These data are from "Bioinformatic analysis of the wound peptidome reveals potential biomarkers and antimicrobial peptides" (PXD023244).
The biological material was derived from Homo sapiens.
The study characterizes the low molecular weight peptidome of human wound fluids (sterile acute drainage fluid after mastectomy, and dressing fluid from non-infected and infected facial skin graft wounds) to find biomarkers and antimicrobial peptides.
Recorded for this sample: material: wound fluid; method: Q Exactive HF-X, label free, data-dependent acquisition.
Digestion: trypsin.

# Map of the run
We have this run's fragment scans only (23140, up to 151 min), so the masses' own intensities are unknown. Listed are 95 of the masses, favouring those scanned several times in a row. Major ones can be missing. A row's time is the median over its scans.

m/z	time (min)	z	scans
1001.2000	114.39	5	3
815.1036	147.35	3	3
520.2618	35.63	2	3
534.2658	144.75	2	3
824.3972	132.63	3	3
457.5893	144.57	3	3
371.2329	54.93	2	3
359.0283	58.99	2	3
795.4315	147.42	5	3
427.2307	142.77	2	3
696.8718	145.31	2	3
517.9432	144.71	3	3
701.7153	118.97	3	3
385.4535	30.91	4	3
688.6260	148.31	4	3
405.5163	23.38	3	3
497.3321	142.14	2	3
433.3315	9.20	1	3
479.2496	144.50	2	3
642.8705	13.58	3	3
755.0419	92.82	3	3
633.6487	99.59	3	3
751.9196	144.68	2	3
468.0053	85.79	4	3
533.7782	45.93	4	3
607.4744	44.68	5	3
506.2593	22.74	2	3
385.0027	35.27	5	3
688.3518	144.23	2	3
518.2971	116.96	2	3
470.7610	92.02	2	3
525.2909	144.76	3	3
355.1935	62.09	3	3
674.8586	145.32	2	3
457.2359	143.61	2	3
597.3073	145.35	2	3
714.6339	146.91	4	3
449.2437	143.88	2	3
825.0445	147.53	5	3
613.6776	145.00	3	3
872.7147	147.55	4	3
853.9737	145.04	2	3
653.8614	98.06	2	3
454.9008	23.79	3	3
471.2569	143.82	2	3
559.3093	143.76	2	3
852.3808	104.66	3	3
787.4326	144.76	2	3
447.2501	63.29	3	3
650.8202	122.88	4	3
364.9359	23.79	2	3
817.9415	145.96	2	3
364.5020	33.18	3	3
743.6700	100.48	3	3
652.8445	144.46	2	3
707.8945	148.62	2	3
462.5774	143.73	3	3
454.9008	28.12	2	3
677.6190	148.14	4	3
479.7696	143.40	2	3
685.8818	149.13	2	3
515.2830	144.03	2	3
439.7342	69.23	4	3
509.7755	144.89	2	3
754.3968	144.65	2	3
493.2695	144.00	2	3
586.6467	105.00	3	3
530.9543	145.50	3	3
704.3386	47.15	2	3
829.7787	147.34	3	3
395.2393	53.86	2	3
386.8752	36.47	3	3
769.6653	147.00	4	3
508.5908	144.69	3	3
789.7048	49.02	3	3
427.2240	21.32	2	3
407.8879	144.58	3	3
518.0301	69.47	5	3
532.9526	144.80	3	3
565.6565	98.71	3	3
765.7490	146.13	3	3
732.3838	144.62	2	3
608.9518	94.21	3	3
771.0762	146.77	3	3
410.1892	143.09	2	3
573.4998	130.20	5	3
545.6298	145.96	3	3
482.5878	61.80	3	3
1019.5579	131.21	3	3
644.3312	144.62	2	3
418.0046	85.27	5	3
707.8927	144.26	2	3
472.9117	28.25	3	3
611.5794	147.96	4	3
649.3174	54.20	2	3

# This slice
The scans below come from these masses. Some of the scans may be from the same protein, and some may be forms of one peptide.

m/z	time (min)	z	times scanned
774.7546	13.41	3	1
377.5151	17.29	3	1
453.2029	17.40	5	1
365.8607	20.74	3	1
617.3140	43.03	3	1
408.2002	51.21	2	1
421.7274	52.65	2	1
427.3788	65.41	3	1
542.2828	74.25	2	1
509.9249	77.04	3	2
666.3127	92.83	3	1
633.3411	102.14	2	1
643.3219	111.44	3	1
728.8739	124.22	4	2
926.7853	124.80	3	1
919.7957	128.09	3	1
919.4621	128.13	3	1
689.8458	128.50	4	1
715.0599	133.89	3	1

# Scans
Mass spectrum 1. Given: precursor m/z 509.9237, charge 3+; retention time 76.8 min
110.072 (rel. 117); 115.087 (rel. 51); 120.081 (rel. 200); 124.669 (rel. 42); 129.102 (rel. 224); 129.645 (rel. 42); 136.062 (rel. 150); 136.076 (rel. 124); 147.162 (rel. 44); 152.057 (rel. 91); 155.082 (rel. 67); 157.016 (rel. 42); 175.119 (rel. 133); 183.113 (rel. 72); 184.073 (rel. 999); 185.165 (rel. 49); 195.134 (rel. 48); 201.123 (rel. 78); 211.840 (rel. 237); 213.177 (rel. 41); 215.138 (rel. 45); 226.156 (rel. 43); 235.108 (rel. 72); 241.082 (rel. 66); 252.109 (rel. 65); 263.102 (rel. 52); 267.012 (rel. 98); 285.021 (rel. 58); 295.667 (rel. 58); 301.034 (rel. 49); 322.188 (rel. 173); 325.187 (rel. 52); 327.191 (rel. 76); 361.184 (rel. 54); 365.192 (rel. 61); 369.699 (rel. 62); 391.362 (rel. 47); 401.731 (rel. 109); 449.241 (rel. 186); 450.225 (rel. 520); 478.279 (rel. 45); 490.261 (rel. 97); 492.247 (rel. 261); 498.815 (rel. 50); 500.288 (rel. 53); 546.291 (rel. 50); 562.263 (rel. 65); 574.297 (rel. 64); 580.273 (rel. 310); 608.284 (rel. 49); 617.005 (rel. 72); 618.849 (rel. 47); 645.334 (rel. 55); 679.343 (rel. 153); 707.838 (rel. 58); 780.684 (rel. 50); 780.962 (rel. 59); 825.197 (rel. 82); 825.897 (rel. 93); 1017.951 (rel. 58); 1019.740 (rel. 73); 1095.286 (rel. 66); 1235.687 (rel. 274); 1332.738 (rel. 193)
Fragment assignments: 110.072 (H immonium); 120.081 (F immonium); 175.119 (y1); 322.188 (y2); 361.184 (b7^2); 365.192 (b4); 478.279 (b5); 562.263 (y4-18); 580.273 (y4); 679.343 (y5); 707.838 (y12^2)
Candidate: LGGHLDQQVEEFR - near certain, 99%
From: Apolipoprotein A-IV (APOA4, P06727)

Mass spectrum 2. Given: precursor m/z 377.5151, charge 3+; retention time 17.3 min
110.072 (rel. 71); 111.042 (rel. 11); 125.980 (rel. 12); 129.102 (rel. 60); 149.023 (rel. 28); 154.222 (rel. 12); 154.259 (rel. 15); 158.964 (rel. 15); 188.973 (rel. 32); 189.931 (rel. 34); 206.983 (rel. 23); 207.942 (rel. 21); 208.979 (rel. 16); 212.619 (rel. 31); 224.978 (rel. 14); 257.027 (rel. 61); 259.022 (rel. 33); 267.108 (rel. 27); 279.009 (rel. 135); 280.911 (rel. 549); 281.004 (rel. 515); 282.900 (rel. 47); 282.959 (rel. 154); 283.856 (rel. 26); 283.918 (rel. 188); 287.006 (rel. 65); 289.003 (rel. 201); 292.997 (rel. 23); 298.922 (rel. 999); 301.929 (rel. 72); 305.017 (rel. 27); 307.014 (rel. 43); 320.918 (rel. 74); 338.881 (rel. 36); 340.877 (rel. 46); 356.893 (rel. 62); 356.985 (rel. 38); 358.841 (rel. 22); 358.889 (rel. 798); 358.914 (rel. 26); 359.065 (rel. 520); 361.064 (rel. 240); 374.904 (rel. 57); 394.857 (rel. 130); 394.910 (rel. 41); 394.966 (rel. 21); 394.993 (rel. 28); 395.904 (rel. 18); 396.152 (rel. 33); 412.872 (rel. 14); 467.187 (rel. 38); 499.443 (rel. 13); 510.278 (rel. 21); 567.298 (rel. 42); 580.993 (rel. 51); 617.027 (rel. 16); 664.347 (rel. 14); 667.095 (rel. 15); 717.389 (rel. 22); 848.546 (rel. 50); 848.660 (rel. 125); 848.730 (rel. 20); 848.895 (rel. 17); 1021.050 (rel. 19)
Fragment assignments: 110.072 (H immonium); 267.108 (b2); 396.152 (b3); 467.187 (b4); 510.278 (y4); 567.298 (y5); 664.347 (y6)
Candidate: HEEAPGHRPT - toss-up, 45%; or another sequence or form - toss-up, 55%
From: Cysteine and glycine-rich protein 1 (CSRP1, P21291), if the peptide is right

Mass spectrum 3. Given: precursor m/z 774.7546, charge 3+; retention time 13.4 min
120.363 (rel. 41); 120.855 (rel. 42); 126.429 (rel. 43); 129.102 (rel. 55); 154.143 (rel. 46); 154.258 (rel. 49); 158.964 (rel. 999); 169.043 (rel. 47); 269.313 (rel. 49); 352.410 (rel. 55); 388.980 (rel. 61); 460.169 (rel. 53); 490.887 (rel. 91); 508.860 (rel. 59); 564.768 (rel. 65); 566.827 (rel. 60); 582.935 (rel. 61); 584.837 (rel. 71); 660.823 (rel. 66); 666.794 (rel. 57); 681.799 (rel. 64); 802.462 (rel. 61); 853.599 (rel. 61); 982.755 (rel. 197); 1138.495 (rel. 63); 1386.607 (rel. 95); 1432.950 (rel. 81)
Fragment assignments: none
Candidate: not identified

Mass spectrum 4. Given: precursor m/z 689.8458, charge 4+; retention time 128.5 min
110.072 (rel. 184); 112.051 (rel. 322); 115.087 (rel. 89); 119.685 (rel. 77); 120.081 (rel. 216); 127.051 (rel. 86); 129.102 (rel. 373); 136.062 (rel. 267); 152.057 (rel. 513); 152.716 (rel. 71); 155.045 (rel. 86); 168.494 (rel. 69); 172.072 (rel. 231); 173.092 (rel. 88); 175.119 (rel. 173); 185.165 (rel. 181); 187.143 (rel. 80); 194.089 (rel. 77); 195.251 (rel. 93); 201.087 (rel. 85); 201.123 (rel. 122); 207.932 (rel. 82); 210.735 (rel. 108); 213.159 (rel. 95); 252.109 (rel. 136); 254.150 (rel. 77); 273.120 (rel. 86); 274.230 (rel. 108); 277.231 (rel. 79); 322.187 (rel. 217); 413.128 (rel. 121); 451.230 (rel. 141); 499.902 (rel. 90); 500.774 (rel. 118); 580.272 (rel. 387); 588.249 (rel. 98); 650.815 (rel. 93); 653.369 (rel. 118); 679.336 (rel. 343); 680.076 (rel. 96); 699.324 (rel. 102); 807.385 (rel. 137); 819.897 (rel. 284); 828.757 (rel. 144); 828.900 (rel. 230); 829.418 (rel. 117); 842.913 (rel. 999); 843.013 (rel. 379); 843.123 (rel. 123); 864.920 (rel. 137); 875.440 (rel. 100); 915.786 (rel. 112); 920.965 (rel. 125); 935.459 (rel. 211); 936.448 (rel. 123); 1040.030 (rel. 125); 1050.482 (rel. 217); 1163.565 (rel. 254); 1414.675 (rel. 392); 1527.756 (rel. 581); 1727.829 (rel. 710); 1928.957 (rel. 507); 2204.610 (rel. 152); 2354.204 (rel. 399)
Fragment assignments: 110.072 (H immonium); 120.081 (F immonium); 155.045 (b2-17); 172.072 (b2); 173.092 (int(AE-28)); 175.119 (y1); 201.087 (int(AE)); 201.123 (int(SL)); 252.109 (int(GGH)); 273.120 (b3); 322.187 (y2); 451.230 (y3); 580.272 (y4); 650.815 (y10^2); 679.336 (y5); 699.324 (y12-17^2); 819.897 (y14-18^2); 828.900 (y14^2); 920.965 (y16^2); 935.459 (y7); 1050.482 (y8); 1163.565 (y9); 1414.675 (y12); 1527.756 (y13); 1727.829 (y15); 2354.204 (y21)
Candidate: GNTEGLQKSLAELGGHLDQQVEEFR selected as M+1 - very likely, 95%
From: Apolipoprotein A-IV (APOA4, P06727)

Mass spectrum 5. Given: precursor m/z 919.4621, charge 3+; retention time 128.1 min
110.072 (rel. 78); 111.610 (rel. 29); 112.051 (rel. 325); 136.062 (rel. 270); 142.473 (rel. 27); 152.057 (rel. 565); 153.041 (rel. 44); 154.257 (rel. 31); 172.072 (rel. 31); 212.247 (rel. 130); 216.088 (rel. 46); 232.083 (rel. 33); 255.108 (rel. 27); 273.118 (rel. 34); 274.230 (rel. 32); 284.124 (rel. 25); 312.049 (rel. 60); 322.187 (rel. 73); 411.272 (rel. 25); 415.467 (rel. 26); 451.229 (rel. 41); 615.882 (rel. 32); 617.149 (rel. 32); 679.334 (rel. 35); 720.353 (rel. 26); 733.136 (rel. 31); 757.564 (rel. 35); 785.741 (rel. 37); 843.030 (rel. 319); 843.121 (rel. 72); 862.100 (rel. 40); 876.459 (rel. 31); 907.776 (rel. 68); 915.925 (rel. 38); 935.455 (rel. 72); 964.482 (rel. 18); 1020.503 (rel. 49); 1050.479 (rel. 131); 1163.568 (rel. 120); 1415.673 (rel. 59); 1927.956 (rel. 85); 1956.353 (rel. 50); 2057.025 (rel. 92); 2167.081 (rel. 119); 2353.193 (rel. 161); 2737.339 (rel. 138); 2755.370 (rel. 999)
Fragment assignments: 110.072 (H immonium); 172.072 (b2); 255.108 (b3-18); 273.118 (b3); 322.187 (y2); 451.229 (y3); 679.334 (y5); 862.100 (y23^3); 935.455 (y7); 964.482 (y17^2); 1050.479 (y8); 1163.568 (y9); 1927.956 (y17); 2167.081 (y19-17); 2755.370 (precursor)
Candidate: GNTEGLQKSLAELGGHLDQQVEEFR selected as M+1 - very likely, 90%
From: Apolipoprotein A-IV (APOA4, P06727)

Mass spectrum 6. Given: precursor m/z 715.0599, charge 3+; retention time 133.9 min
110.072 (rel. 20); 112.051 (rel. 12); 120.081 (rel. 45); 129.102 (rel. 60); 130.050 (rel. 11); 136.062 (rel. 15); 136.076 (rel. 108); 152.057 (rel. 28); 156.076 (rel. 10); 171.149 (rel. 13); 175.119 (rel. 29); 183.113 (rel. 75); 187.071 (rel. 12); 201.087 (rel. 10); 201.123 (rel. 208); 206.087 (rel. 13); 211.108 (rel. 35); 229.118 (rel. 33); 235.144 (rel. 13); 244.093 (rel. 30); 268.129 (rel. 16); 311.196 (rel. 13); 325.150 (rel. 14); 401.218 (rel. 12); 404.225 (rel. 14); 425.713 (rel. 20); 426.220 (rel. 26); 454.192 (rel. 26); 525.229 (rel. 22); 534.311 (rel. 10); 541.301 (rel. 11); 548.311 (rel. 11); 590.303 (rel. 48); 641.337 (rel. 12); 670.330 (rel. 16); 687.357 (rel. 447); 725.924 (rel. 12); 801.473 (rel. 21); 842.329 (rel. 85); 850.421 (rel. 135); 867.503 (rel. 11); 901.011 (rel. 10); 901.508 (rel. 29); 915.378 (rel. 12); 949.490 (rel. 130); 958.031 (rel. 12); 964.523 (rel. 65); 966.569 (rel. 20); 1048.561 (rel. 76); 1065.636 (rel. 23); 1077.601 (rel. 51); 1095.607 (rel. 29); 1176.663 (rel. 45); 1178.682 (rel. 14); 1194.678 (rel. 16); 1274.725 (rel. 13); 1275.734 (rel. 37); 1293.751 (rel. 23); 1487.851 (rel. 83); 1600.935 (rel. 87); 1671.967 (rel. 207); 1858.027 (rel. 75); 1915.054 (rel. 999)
Fragment assignments: 136.076 (Y immonium); 175.119 (y1); 187.071 (int(GE)); 201.087 (int(EA)); 201.123 (a2); 211.108 (b2-18); 229.118 (b2); 244.093 (int(GGE)); 268.129 (b3-18); 325.150 (b4-18); 404.225 (y3); 425.713 (y6^2); 426.220 (b9-18^2); 454.192 (b5-18); 525.229 (b6-18); 548.311 (b11^2); 590.303 (y4); 670.330 (y5-17); 687.357 (y5); 850.421 (y6); 901.011 (y15^2); 949.490 (y7); 958.031 (y17^2); 964.523 (b10-18); 1048.561 (y8); 1077.601 (b11-18); 1095.607 (b11); 1176.663 (b12-18); 1194.678 (b12); 1274.725 (y10); 1275.734 (b13-18); 1293.751 (b13); 1487.851 (y12); 1600.935 (y13); 1671.967 (y14); 1858.027 (y16); 1915.054 (y17)
Candidate: EVGGEALGRLLVVYPWTQR - near certain, 99%
From: Hemoglobin subunit beta (HBB, P68871) (or a close relative)

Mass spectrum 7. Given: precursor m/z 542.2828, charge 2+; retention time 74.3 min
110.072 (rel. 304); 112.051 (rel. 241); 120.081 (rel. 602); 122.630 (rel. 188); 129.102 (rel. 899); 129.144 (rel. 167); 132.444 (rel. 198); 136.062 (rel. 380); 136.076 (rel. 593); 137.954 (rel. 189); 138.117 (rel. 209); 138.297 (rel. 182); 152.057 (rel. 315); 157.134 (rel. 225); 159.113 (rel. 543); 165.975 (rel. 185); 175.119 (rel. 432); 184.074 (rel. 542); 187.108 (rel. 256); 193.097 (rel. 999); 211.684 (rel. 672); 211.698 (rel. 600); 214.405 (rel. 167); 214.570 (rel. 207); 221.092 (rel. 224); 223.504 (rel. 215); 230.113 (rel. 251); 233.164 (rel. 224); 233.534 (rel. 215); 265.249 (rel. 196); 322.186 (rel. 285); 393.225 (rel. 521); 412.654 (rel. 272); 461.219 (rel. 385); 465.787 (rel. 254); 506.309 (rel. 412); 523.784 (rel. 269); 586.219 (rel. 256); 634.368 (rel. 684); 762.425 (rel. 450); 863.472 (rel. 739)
Fragment assignments: 120.081 (F immonium); 136.076 (Y immonium); 175.119 (y1); 193.097 (a2); 221.092 (b2); 322.186 (y2); 393.225 (y3); 506.309 (y4); 634.368 (y5); 762.425 (y6); 863.472 (y7)
Candidate: GYTQQLAFR - near certain, 99%
From: Complement C3 (C3, P01024)

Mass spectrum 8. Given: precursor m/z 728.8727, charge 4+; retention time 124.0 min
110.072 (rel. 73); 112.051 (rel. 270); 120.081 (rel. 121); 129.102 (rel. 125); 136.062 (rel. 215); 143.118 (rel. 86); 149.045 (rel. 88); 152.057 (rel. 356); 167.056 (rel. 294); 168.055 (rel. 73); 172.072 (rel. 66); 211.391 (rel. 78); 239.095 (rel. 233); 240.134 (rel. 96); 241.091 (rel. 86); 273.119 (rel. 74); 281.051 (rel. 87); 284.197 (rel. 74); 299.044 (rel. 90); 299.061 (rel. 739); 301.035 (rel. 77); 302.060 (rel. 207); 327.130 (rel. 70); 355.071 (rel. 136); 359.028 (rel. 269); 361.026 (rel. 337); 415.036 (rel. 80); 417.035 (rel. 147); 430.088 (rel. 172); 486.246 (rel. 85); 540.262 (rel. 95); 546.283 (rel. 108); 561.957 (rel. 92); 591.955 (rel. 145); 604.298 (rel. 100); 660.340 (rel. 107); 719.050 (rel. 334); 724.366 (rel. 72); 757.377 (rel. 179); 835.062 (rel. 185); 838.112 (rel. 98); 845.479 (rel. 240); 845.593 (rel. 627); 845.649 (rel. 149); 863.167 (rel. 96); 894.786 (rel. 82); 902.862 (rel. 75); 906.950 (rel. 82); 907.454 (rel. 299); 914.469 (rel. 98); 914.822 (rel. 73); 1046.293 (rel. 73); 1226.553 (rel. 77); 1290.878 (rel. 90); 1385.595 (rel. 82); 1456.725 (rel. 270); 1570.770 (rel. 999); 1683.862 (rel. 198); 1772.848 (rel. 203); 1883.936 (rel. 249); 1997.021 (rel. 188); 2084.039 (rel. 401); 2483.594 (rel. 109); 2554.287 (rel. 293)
Fragment assignments: 110.072 (H immonium); 120.081 (F immonium); 172.072 (b2); 273.119 (b3); 486.246 (y11^3); 546.283 (y8^2); 561.957 (y14^3); 660.340 (y10^2); 724.366 (precursor-17^4); 757.377 (y12^2); 906.950 (y15^2); 907.454 (y15^2 isotope); 1456.725 (y11); 1570.770 (y13); 1683.862 (y14); 1883.936 (y16); 1997.021 (y17); 2084.039 (y18)
Candidate: GNTEGLQKSLAELGGHLDQQVEEFRR selected as M+1 - very likely, 90%
From: Apolipoprotein A-IV (APOA4, P06727)

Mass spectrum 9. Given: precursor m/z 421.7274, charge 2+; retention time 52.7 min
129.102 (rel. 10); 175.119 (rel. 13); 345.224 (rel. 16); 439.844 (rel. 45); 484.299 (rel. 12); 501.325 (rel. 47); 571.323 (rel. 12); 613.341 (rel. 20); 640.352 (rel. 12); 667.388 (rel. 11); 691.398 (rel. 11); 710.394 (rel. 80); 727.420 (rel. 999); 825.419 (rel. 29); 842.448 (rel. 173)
Fragment assignments: 175.119 (y1); 345.224 (y3); 484.299 (y4-17); 501.325 (y4); 613.341 (y5-17); 710.394 (y6-17); 727.420 (y6); 842.448 (precursor)
Candidate: DPERLGR - near certain, 99%
From: Complement C3 (C3, P01024)

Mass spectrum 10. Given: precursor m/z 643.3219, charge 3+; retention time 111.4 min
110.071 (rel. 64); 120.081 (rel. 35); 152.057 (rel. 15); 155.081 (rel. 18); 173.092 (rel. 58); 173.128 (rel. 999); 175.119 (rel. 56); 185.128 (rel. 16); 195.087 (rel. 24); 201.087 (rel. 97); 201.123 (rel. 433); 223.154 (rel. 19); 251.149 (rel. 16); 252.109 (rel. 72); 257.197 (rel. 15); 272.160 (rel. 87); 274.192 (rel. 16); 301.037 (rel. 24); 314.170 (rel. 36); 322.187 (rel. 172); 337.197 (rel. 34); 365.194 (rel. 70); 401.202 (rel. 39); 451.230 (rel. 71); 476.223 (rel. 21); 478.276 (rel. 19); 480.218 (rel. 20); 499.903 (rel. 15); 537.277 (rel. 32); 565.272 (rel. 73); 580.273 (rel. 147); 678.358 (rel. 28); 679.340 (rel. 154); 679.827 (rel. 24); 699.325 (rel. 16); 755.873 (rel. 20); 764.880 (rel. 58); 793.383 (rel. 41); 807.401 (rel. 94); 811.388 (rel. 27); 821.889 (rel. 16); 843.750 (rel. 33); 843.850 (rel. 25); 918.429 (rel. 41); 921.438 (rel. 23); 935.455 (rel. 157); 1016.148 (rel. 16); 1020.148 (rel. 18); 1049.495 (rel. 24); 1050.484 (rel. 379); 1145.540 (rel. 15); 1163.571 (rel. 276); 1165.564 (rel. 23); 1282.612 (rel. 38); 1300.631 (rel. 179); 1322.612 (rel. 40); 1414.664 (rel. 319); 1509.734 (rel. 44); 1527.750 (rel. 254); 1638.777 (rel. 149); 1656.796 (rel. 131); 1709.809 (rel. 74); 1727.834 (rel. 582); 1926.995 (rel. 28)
Against scan 1, the neutral mass is about 400.19 Da heavier. The peaks in common include scan 1's y1, y2, y4 and y5.
Fragment assignments: 110.071 (H immonium); 120.081 (F immonium); 173.092 (int(AE-28)); 173.128 (a2); 175.119 (y1); 185.128 (int(LA)); 195.087 (int(GH)); 201.087 (int(AE)); 201.123 (b2); 223.154 (int(HL-28)); 251.149 (int(HL)); 252.109 (int(GGH)); 272.160 (b3); 314.170 (int(LAE)); 322.187 (y2); 365.194 (int(LGGH)); 401.202 (b4); 451.230 (y3); 580.273 (y4); 679.340 (y5); 699.325 (y12-17^2); 755.873 (y13-17^2); 807.401 (y6); 918.429 (y7-17); 935.455 (y7); 1050.484 (y8); 1163.571 (y9); 1282.612 (y10-18); 1300.631 (y10); 1414.664 (y12); 1509.734 (y13-18); 1527.750 (y13); 1638.777 (y14-18); 1656.796 (y14); 1709.809 (y15-18); 1727.834 (y15)
Candidate: SLAELGGHLDQQVEEFR - near certain, 99%
From: Apolipoprotein A-IV (APOA4, P06727)

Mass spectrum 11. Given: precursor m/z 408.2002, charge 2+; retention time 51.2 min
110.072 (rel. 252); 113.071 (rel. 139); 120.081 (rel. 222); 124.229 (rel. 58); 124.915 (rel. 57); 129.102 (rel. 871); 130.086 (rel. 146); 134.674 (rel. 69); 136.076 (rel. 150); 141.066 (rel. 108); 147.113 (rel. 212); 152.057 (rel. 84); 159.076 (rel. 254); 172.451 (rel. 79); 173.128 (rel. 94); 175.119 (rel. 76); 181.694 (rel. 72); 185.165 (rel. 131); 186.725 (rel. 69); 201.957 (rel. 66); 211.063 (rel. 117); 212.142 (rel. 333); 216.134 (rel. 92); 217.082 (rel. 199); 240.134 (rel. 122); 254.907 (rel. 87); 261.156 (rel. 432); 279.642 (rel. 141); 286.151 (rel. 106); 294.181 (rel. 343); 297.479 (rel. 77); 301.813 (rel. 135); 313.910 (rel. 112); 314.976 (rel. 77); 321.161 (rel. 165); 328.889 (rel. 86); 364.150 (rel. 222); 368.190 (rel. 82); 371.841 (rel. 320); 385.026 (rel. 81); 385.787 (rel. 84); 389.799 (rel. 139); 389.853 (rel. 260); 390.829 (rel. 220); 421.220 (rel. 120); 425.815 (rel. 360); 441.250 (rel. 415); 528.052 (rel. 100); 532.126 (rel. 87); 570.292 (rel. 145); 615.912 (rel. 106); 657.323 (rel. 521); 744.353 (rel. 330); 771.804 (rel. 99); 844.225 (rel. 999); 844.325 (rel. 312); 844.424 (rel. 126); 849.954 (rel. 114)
Fragment assignments: 120.081 (F immonium); 129.102 (y1-18); 130.086 (y1-17); 141.066 (b2-18); 147.113 (y1); 159.076 (b2); 294.181 (y2); 364.150 (int(SEF)); 441.250 (y3); 570.292 (y4); 657.323 (y5); 744.353 (y6)
Candidate: ASSEFFK - near certain, 99%

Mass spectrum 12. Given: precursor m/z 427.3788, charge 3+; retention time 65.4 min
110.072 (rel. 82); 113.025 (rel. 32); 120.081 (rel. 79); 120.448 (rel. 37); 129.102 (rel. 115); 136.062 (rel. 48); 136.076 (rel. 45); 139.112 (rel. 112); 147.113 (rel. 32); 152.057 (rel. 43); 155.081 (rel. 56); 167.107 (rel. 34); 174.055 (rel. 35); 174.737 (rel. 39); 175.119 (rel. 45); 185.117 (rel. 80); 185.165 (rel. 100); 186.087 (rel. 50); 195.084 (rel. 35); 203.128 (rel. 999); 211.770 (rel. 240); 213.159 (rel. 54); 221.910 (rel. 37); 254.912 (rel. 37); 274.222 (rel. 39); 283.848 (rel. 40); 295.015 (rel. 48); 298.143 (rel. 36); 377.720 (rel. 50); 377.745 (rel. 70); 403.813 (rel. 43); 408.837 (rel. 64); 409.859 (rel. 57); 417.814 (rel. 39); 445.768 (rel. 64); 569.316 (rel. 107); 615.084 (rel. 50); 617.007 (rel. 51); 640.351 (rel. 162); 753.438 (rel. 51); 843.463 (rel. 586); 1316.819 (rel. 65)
Fragment assignments: none
Candidate: no reliable match

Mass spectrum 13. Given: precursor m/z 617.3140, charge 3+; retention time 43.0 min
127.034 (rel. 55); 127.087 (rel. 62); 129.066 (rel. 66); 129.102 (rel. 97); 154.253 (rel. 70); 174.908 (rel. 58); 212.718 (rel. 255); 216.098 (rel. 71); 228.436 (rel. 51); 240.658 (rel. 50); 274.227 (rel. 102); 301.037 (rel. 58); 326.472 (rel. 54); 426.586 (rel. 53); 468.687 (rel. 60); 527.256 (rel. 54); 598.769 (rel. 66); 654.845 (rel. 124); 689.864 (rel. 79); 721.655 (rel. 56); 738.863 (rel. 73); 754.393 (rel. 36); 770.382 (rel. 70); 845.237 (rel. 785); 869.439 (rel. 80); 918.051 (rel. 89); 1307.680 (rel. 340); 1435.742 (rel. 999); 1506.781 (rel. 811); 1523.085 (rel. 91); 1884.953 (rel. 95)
Fragment assignments: 129.066 (b2); 216.098 (b3); 527.256 (y5-17); 689.864 (y13^2); 770.382 (y7); 1307.680 (y12); 1435.742 (y14); 1506.781 (y15)
Candidate: GASQAGAPQGRVPEARPNS - very likely, 90%
From: Gelsolin (GSN, P06396)

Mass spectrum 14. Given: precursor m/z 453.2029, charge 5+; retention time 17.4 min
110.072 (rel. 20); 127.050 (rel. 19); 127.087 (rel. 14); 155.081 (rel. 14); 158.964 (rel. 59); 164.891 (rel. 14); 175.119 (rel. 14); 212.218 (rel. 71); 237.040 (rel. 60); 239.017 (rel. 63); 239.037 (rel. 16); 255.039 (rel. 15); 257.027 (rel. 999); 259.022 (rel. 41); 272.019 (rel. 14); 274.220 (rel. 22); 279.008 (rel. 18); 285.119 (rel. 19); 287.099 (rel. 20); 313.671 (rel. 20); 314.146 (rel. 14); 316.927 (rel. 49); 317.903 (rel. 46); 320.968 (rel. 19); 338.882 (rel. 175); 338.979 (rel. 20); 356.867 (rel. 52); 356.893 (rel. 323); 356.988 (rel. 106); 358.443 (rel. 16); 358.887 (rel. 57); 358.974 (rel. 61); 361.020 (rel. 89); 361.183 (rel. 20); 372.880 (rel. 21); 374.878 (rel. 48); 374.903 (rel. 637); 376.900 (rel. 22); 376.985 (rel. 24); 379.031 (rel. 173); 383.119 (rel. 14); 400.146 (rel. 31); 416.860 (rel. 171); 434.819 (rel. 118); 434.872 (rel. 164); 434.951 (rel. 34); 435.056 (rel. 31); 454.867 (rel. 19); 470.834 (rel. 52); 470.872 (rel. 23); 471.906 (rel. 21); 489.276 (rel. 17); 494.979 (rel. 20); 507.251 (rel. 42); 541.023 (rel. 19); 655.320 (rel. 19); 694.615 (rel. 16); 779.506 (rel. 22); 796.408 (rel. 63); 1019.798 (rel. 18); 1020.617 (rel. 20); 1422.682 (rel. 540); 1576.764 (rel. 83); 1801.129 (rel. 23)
Fragment assignments: 110.072 (H immonium); 175.119 (y1); 287.099 (b3); 313.671 (y5^2); 361.183 (y3); 383.119 (b4-17); 400.146 (b4); 489.276 (y4); 507.251 (y14^3); 655.320 (y12^2); 796.408 (y7); 1422.682 (y13); 1576.764 (y15)
Candidate: DGNP[Oxidation]GNDGPP[Oxidation]GRDGQP[Oxidation]GHKGER - likely, 75%; or another sequence or form - long shot, 25%
From: Collagen alpha-2(I) chain (COL1A2, P08123), if the peptide is right

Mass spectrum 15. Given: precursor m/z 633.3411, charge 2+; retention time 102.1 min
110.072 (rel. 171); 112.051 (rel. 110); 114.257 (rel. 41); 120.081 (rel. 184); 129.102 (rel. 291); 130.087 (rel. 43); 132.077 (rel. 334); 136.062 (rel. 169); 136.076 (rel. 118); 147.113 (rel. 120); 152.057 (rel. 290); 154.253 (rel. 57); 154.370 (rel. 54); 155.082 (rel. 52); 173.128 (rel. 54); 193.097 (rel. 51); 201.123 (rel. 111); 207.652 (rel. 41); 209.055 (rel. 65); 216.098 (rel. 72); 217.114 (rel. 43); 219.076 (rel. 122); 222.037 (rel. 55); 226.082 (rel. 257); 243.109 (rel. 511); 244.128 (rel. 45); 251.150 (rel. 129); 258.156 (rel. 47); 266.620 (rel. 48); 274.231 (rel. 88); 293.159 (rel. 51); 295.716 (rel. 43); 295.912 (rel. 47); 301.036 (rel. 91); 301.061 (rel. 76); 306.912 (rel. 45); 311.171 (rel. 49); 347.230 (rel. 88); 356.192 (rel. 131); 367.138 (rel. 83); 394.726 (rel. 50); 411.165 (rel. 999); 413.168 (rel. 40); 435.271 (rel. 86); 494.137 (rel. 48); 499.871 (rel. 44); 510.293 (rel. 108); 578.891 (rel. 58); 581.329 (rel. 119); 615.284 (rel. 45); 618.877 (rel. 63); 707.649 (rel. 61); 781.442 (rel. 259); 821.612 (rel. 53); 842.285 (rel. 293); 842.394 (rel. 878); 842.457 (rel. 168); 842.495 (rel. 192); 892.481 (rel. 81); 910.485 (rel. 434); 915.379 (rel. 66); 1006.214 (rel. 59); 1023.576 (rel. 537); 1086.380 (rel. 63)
Fragment assignments: 129.102 (y1-18); 130.087 (y1-17); 136.076 (Y immonium); 147.113 (y1); 226.082 (b2-17); 243.109 (b2); 347.230 (y3); 356.192 (b3); 510.293 (y4); 892.481 (y8-18); 910.485 (y8); 1023.576 (y9)
Candidate: QNIGITEYSIK - likely, 65%; or QNGIITEYSIK - long shot, 5%; or another sequence or form - long shot, 30%
These differ by one swap of neighbours.

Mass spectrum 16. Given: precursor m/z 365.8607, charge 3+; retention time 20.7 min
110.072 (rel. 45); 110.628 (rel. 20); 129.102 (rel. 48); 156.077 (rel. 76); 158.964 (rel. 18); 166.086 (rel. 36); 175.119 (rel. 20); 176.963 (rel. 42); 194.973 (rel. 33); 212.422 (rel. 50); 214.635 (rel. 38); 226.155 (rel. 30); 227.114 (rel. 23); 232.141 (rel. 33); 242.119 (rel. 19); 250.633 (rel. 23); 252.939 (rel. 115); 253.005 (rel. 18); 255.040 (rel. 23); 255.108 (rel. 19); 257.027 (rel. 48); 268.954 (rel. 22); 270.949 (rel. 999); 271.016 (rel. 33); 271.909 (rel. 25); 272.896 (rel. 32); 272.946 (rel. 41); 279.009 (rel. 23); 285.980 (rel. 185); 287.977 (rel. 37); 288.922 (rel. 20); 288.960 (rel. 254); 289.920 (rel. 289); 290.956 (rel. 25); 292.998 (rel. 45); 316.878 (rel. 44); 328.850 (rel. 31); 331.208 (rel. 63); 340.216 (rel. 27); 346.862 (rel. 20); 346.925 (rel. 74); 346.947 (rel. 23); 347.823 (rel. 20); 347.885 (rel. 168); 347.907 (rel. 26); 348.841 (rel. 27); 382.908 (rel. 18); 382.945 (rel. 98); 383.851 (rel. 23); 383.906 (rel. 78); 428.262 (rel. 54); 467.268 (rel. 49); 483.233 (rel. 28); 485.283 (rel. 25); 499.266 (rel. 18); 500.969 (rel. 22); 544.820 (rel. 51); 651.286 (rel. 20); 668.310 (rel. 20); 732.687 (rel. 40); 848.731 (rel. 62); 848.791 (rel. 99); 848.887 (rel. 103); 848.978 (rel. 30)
Fragment assignments: 175.119 (y1); 214.635 (y4^2); 232.141 (y2); 242.119 (b5^2); 331.208 (y3); 428.262 (y4); 483.233 (b5); 485.283 (y5); 651.286 (b7-17); 668.310 (b7)
Candidate: GPRGDQGPVGR - very likely, 90%
From: Collagen alpha-2(I) chain (COL1A2, P08123)

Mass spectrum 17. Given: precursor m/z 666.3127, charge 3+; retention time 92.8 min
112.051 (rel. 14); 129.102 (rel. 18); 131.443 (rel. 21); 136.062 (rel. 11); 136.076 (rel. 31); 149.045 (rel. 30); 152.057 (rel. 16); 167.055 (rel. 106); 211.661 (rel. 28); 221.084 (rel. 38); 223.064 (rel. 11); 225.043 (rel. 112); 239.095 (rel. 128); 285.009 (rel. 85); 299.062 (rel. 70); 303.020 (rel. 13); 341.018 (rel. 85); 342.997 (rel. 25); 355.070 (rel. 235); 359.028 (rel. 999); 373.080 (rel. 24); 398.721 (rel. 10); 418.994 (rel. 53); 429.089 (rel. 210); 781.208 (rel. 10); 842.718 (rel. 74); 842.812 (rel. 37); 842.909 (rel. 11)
Fragment assignments: none
Candidate: unknown

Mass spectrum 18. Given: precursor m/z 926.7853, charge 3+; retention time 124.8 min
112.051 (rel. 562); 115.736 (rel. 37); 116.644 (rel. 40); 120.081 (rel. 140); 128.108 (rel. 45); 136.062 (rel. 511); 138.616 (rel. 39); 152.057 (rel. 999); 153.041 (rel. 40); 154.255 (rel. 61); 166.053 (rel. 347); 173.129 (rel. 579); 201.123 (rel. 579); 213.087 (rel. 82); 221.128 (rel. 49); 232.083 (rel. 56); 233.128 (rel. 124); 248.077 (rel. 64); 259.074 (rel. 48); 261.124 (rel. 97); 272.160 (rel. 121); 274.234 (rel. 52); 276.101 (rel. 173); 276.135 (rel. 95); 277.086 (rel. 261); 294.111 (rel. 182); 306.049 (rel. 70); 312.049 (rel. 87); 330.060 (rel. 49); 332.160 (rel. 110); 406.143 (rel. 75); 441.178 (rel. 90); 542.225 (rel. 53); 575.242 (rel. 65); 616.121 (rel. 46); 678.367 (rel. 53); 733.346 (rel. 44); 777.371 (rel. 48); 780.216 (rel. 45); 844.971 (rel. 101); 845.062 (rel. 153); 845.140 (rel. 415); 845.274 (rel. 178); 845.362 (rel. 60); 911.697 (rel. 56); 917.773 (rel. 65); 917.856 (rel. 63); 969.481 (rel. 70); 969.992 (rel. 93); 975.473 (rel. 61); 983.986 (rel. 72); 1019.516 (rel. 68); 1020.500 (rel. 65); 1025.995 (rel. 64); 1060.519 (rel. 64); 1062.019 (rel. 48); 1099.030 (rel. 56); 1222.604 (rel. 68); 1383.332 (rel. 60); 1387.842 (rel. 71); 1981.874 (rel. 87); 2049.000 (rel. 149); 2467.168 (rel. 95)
Fragment assignments: 120.081 (F immonium); 166.053 (y1); 173.129 (a2); 201.123 (b2); 272.160 (b3); 276.101 (y2-18); 277.086 (y2-17); 294.111 (y2); 332.160 (int(APY)); 441.178 (y3); 542.225 (y4); 575.242 (int(PYAQD)); 777.371 (y7-64); 969.481 (b17^2); 2049.000 (b18-18)
Candidate: SLAPYAQDTQEKLNHQLEGLTFQM[Oxidation] - very likely, 90%
From: Apolipoprotein A-IV (APOA4, P06727)

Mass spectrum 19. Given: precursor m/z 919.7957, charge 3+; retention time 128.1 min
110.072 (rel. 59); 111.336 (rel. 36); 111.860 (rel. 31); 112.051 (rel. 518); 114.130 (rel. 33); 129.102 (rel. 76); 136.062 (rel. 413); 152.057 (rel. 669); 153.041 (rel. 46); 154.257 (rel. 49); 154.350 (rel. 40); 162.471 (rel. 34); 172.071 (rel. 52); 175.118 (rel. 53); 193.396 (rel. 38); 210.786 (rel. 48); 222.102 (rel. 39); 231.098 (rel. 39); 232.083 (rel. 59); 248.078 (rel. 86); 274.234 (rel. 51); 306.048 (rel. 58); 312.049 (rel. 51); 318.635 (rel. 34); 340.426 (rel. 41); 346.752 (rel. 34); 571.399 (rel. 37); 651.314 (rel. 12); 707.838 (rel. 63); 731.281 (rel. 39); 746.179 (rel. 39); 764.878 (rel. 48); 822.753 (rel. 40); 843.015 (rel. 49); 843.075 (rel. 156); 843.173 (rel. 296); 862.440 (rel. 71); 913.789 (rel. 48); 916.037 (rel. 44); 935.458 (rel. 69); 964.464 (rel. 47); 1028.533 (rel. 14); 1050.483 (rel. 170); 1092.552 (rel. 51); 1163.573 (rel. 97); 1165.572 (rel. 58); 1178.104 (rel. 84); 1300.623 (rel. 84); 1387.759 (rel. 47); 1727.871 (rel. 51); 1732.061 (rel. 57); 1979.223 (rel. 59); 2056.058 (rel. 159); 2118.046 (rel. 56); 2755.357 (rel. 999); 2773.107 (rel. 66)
Fragment assignments: 110.072 (H immonium); 172.071 (b2); 175.118 (y1); 707.838 (y12^2); 935.458 (y7); 1028.533 (b10); 1050.483 (y8); 1092.552 (y19^2); 1163.573 (y9); 1300.623 (y10); 2056.058 (y18); 2755.357 (precursor)
Candidate: GNTEGLQKSLAELGGHLDQQVEEFR selected as M+2 - very likely, 90%
From: Apolipoprotein A-IV (APOA4, P06727)

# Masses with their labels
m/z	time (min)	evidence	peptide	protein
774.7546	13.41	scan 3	no label	-
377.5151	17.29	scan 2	HEEAPGHRPT (only a guess)	CSRP1, if the peptide is right
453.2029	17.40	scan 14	DGNP[Oxidation]GNDGPP[Oxidation]GRDGQP[Oxidation]GHKGER (uncertain)	COL1A2, if the peptide is right
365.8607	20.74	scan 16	GPRGDQGPVGR	COL1A2
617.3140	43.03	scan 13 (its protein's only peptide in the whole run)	GASQAGAPQGRVPEARPNS	GSN (rests on one peptide)
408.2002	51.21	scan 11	ASSEFFK	-
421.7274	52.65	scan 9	DPERLGR	C3
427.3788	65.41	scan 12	no label	-
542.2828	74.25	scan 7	GYTQQLAFR	C3
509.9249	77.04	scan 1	LGGHLDQQVEEFR	APOA4
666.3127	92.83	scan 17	no label	-
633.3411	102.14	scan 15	QNIGITEYSIK (uncertain)	-
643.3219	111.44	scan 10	SLAELGGHLDQQVEEFR	APOA4
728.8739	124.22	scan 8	GNTEGLQKSLAELGGHLDQQVEEFRR selected as M+1	APOA4
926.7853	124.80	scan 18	SLAPYAQDTQEKLNHQLEGLTFQM[Oxidation]	APOA4
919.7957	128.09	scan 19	GNTEGLQKSLAELGGHLDQQVEEFR selected as M+2	APOA4
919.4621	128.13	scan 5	GNTEGLQKSLAELGGHLDQQVEEFR selected as M+1	APOA4
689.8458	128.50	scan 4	GNTEGLQKSLAELGGHLDQQVEEFR selected as M+1	APOA4
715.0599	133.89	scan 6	EVGGEALGRLLVVYPWTQR	HBB (or a close relative)

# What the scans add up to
- Scans 1, 4, 5, 8, 10, 18 and 19: 5 peptides of Apolipoprotein A-IV (APOA4, P06727). These scans cover residues 222-245 and 280-305 of its 396 residues.
- Scans 7 and 9: 2 peptides of Complement C3 (C3, P01024). These scans cover residues 948-954 and 1052-1060 of its 1663 residues.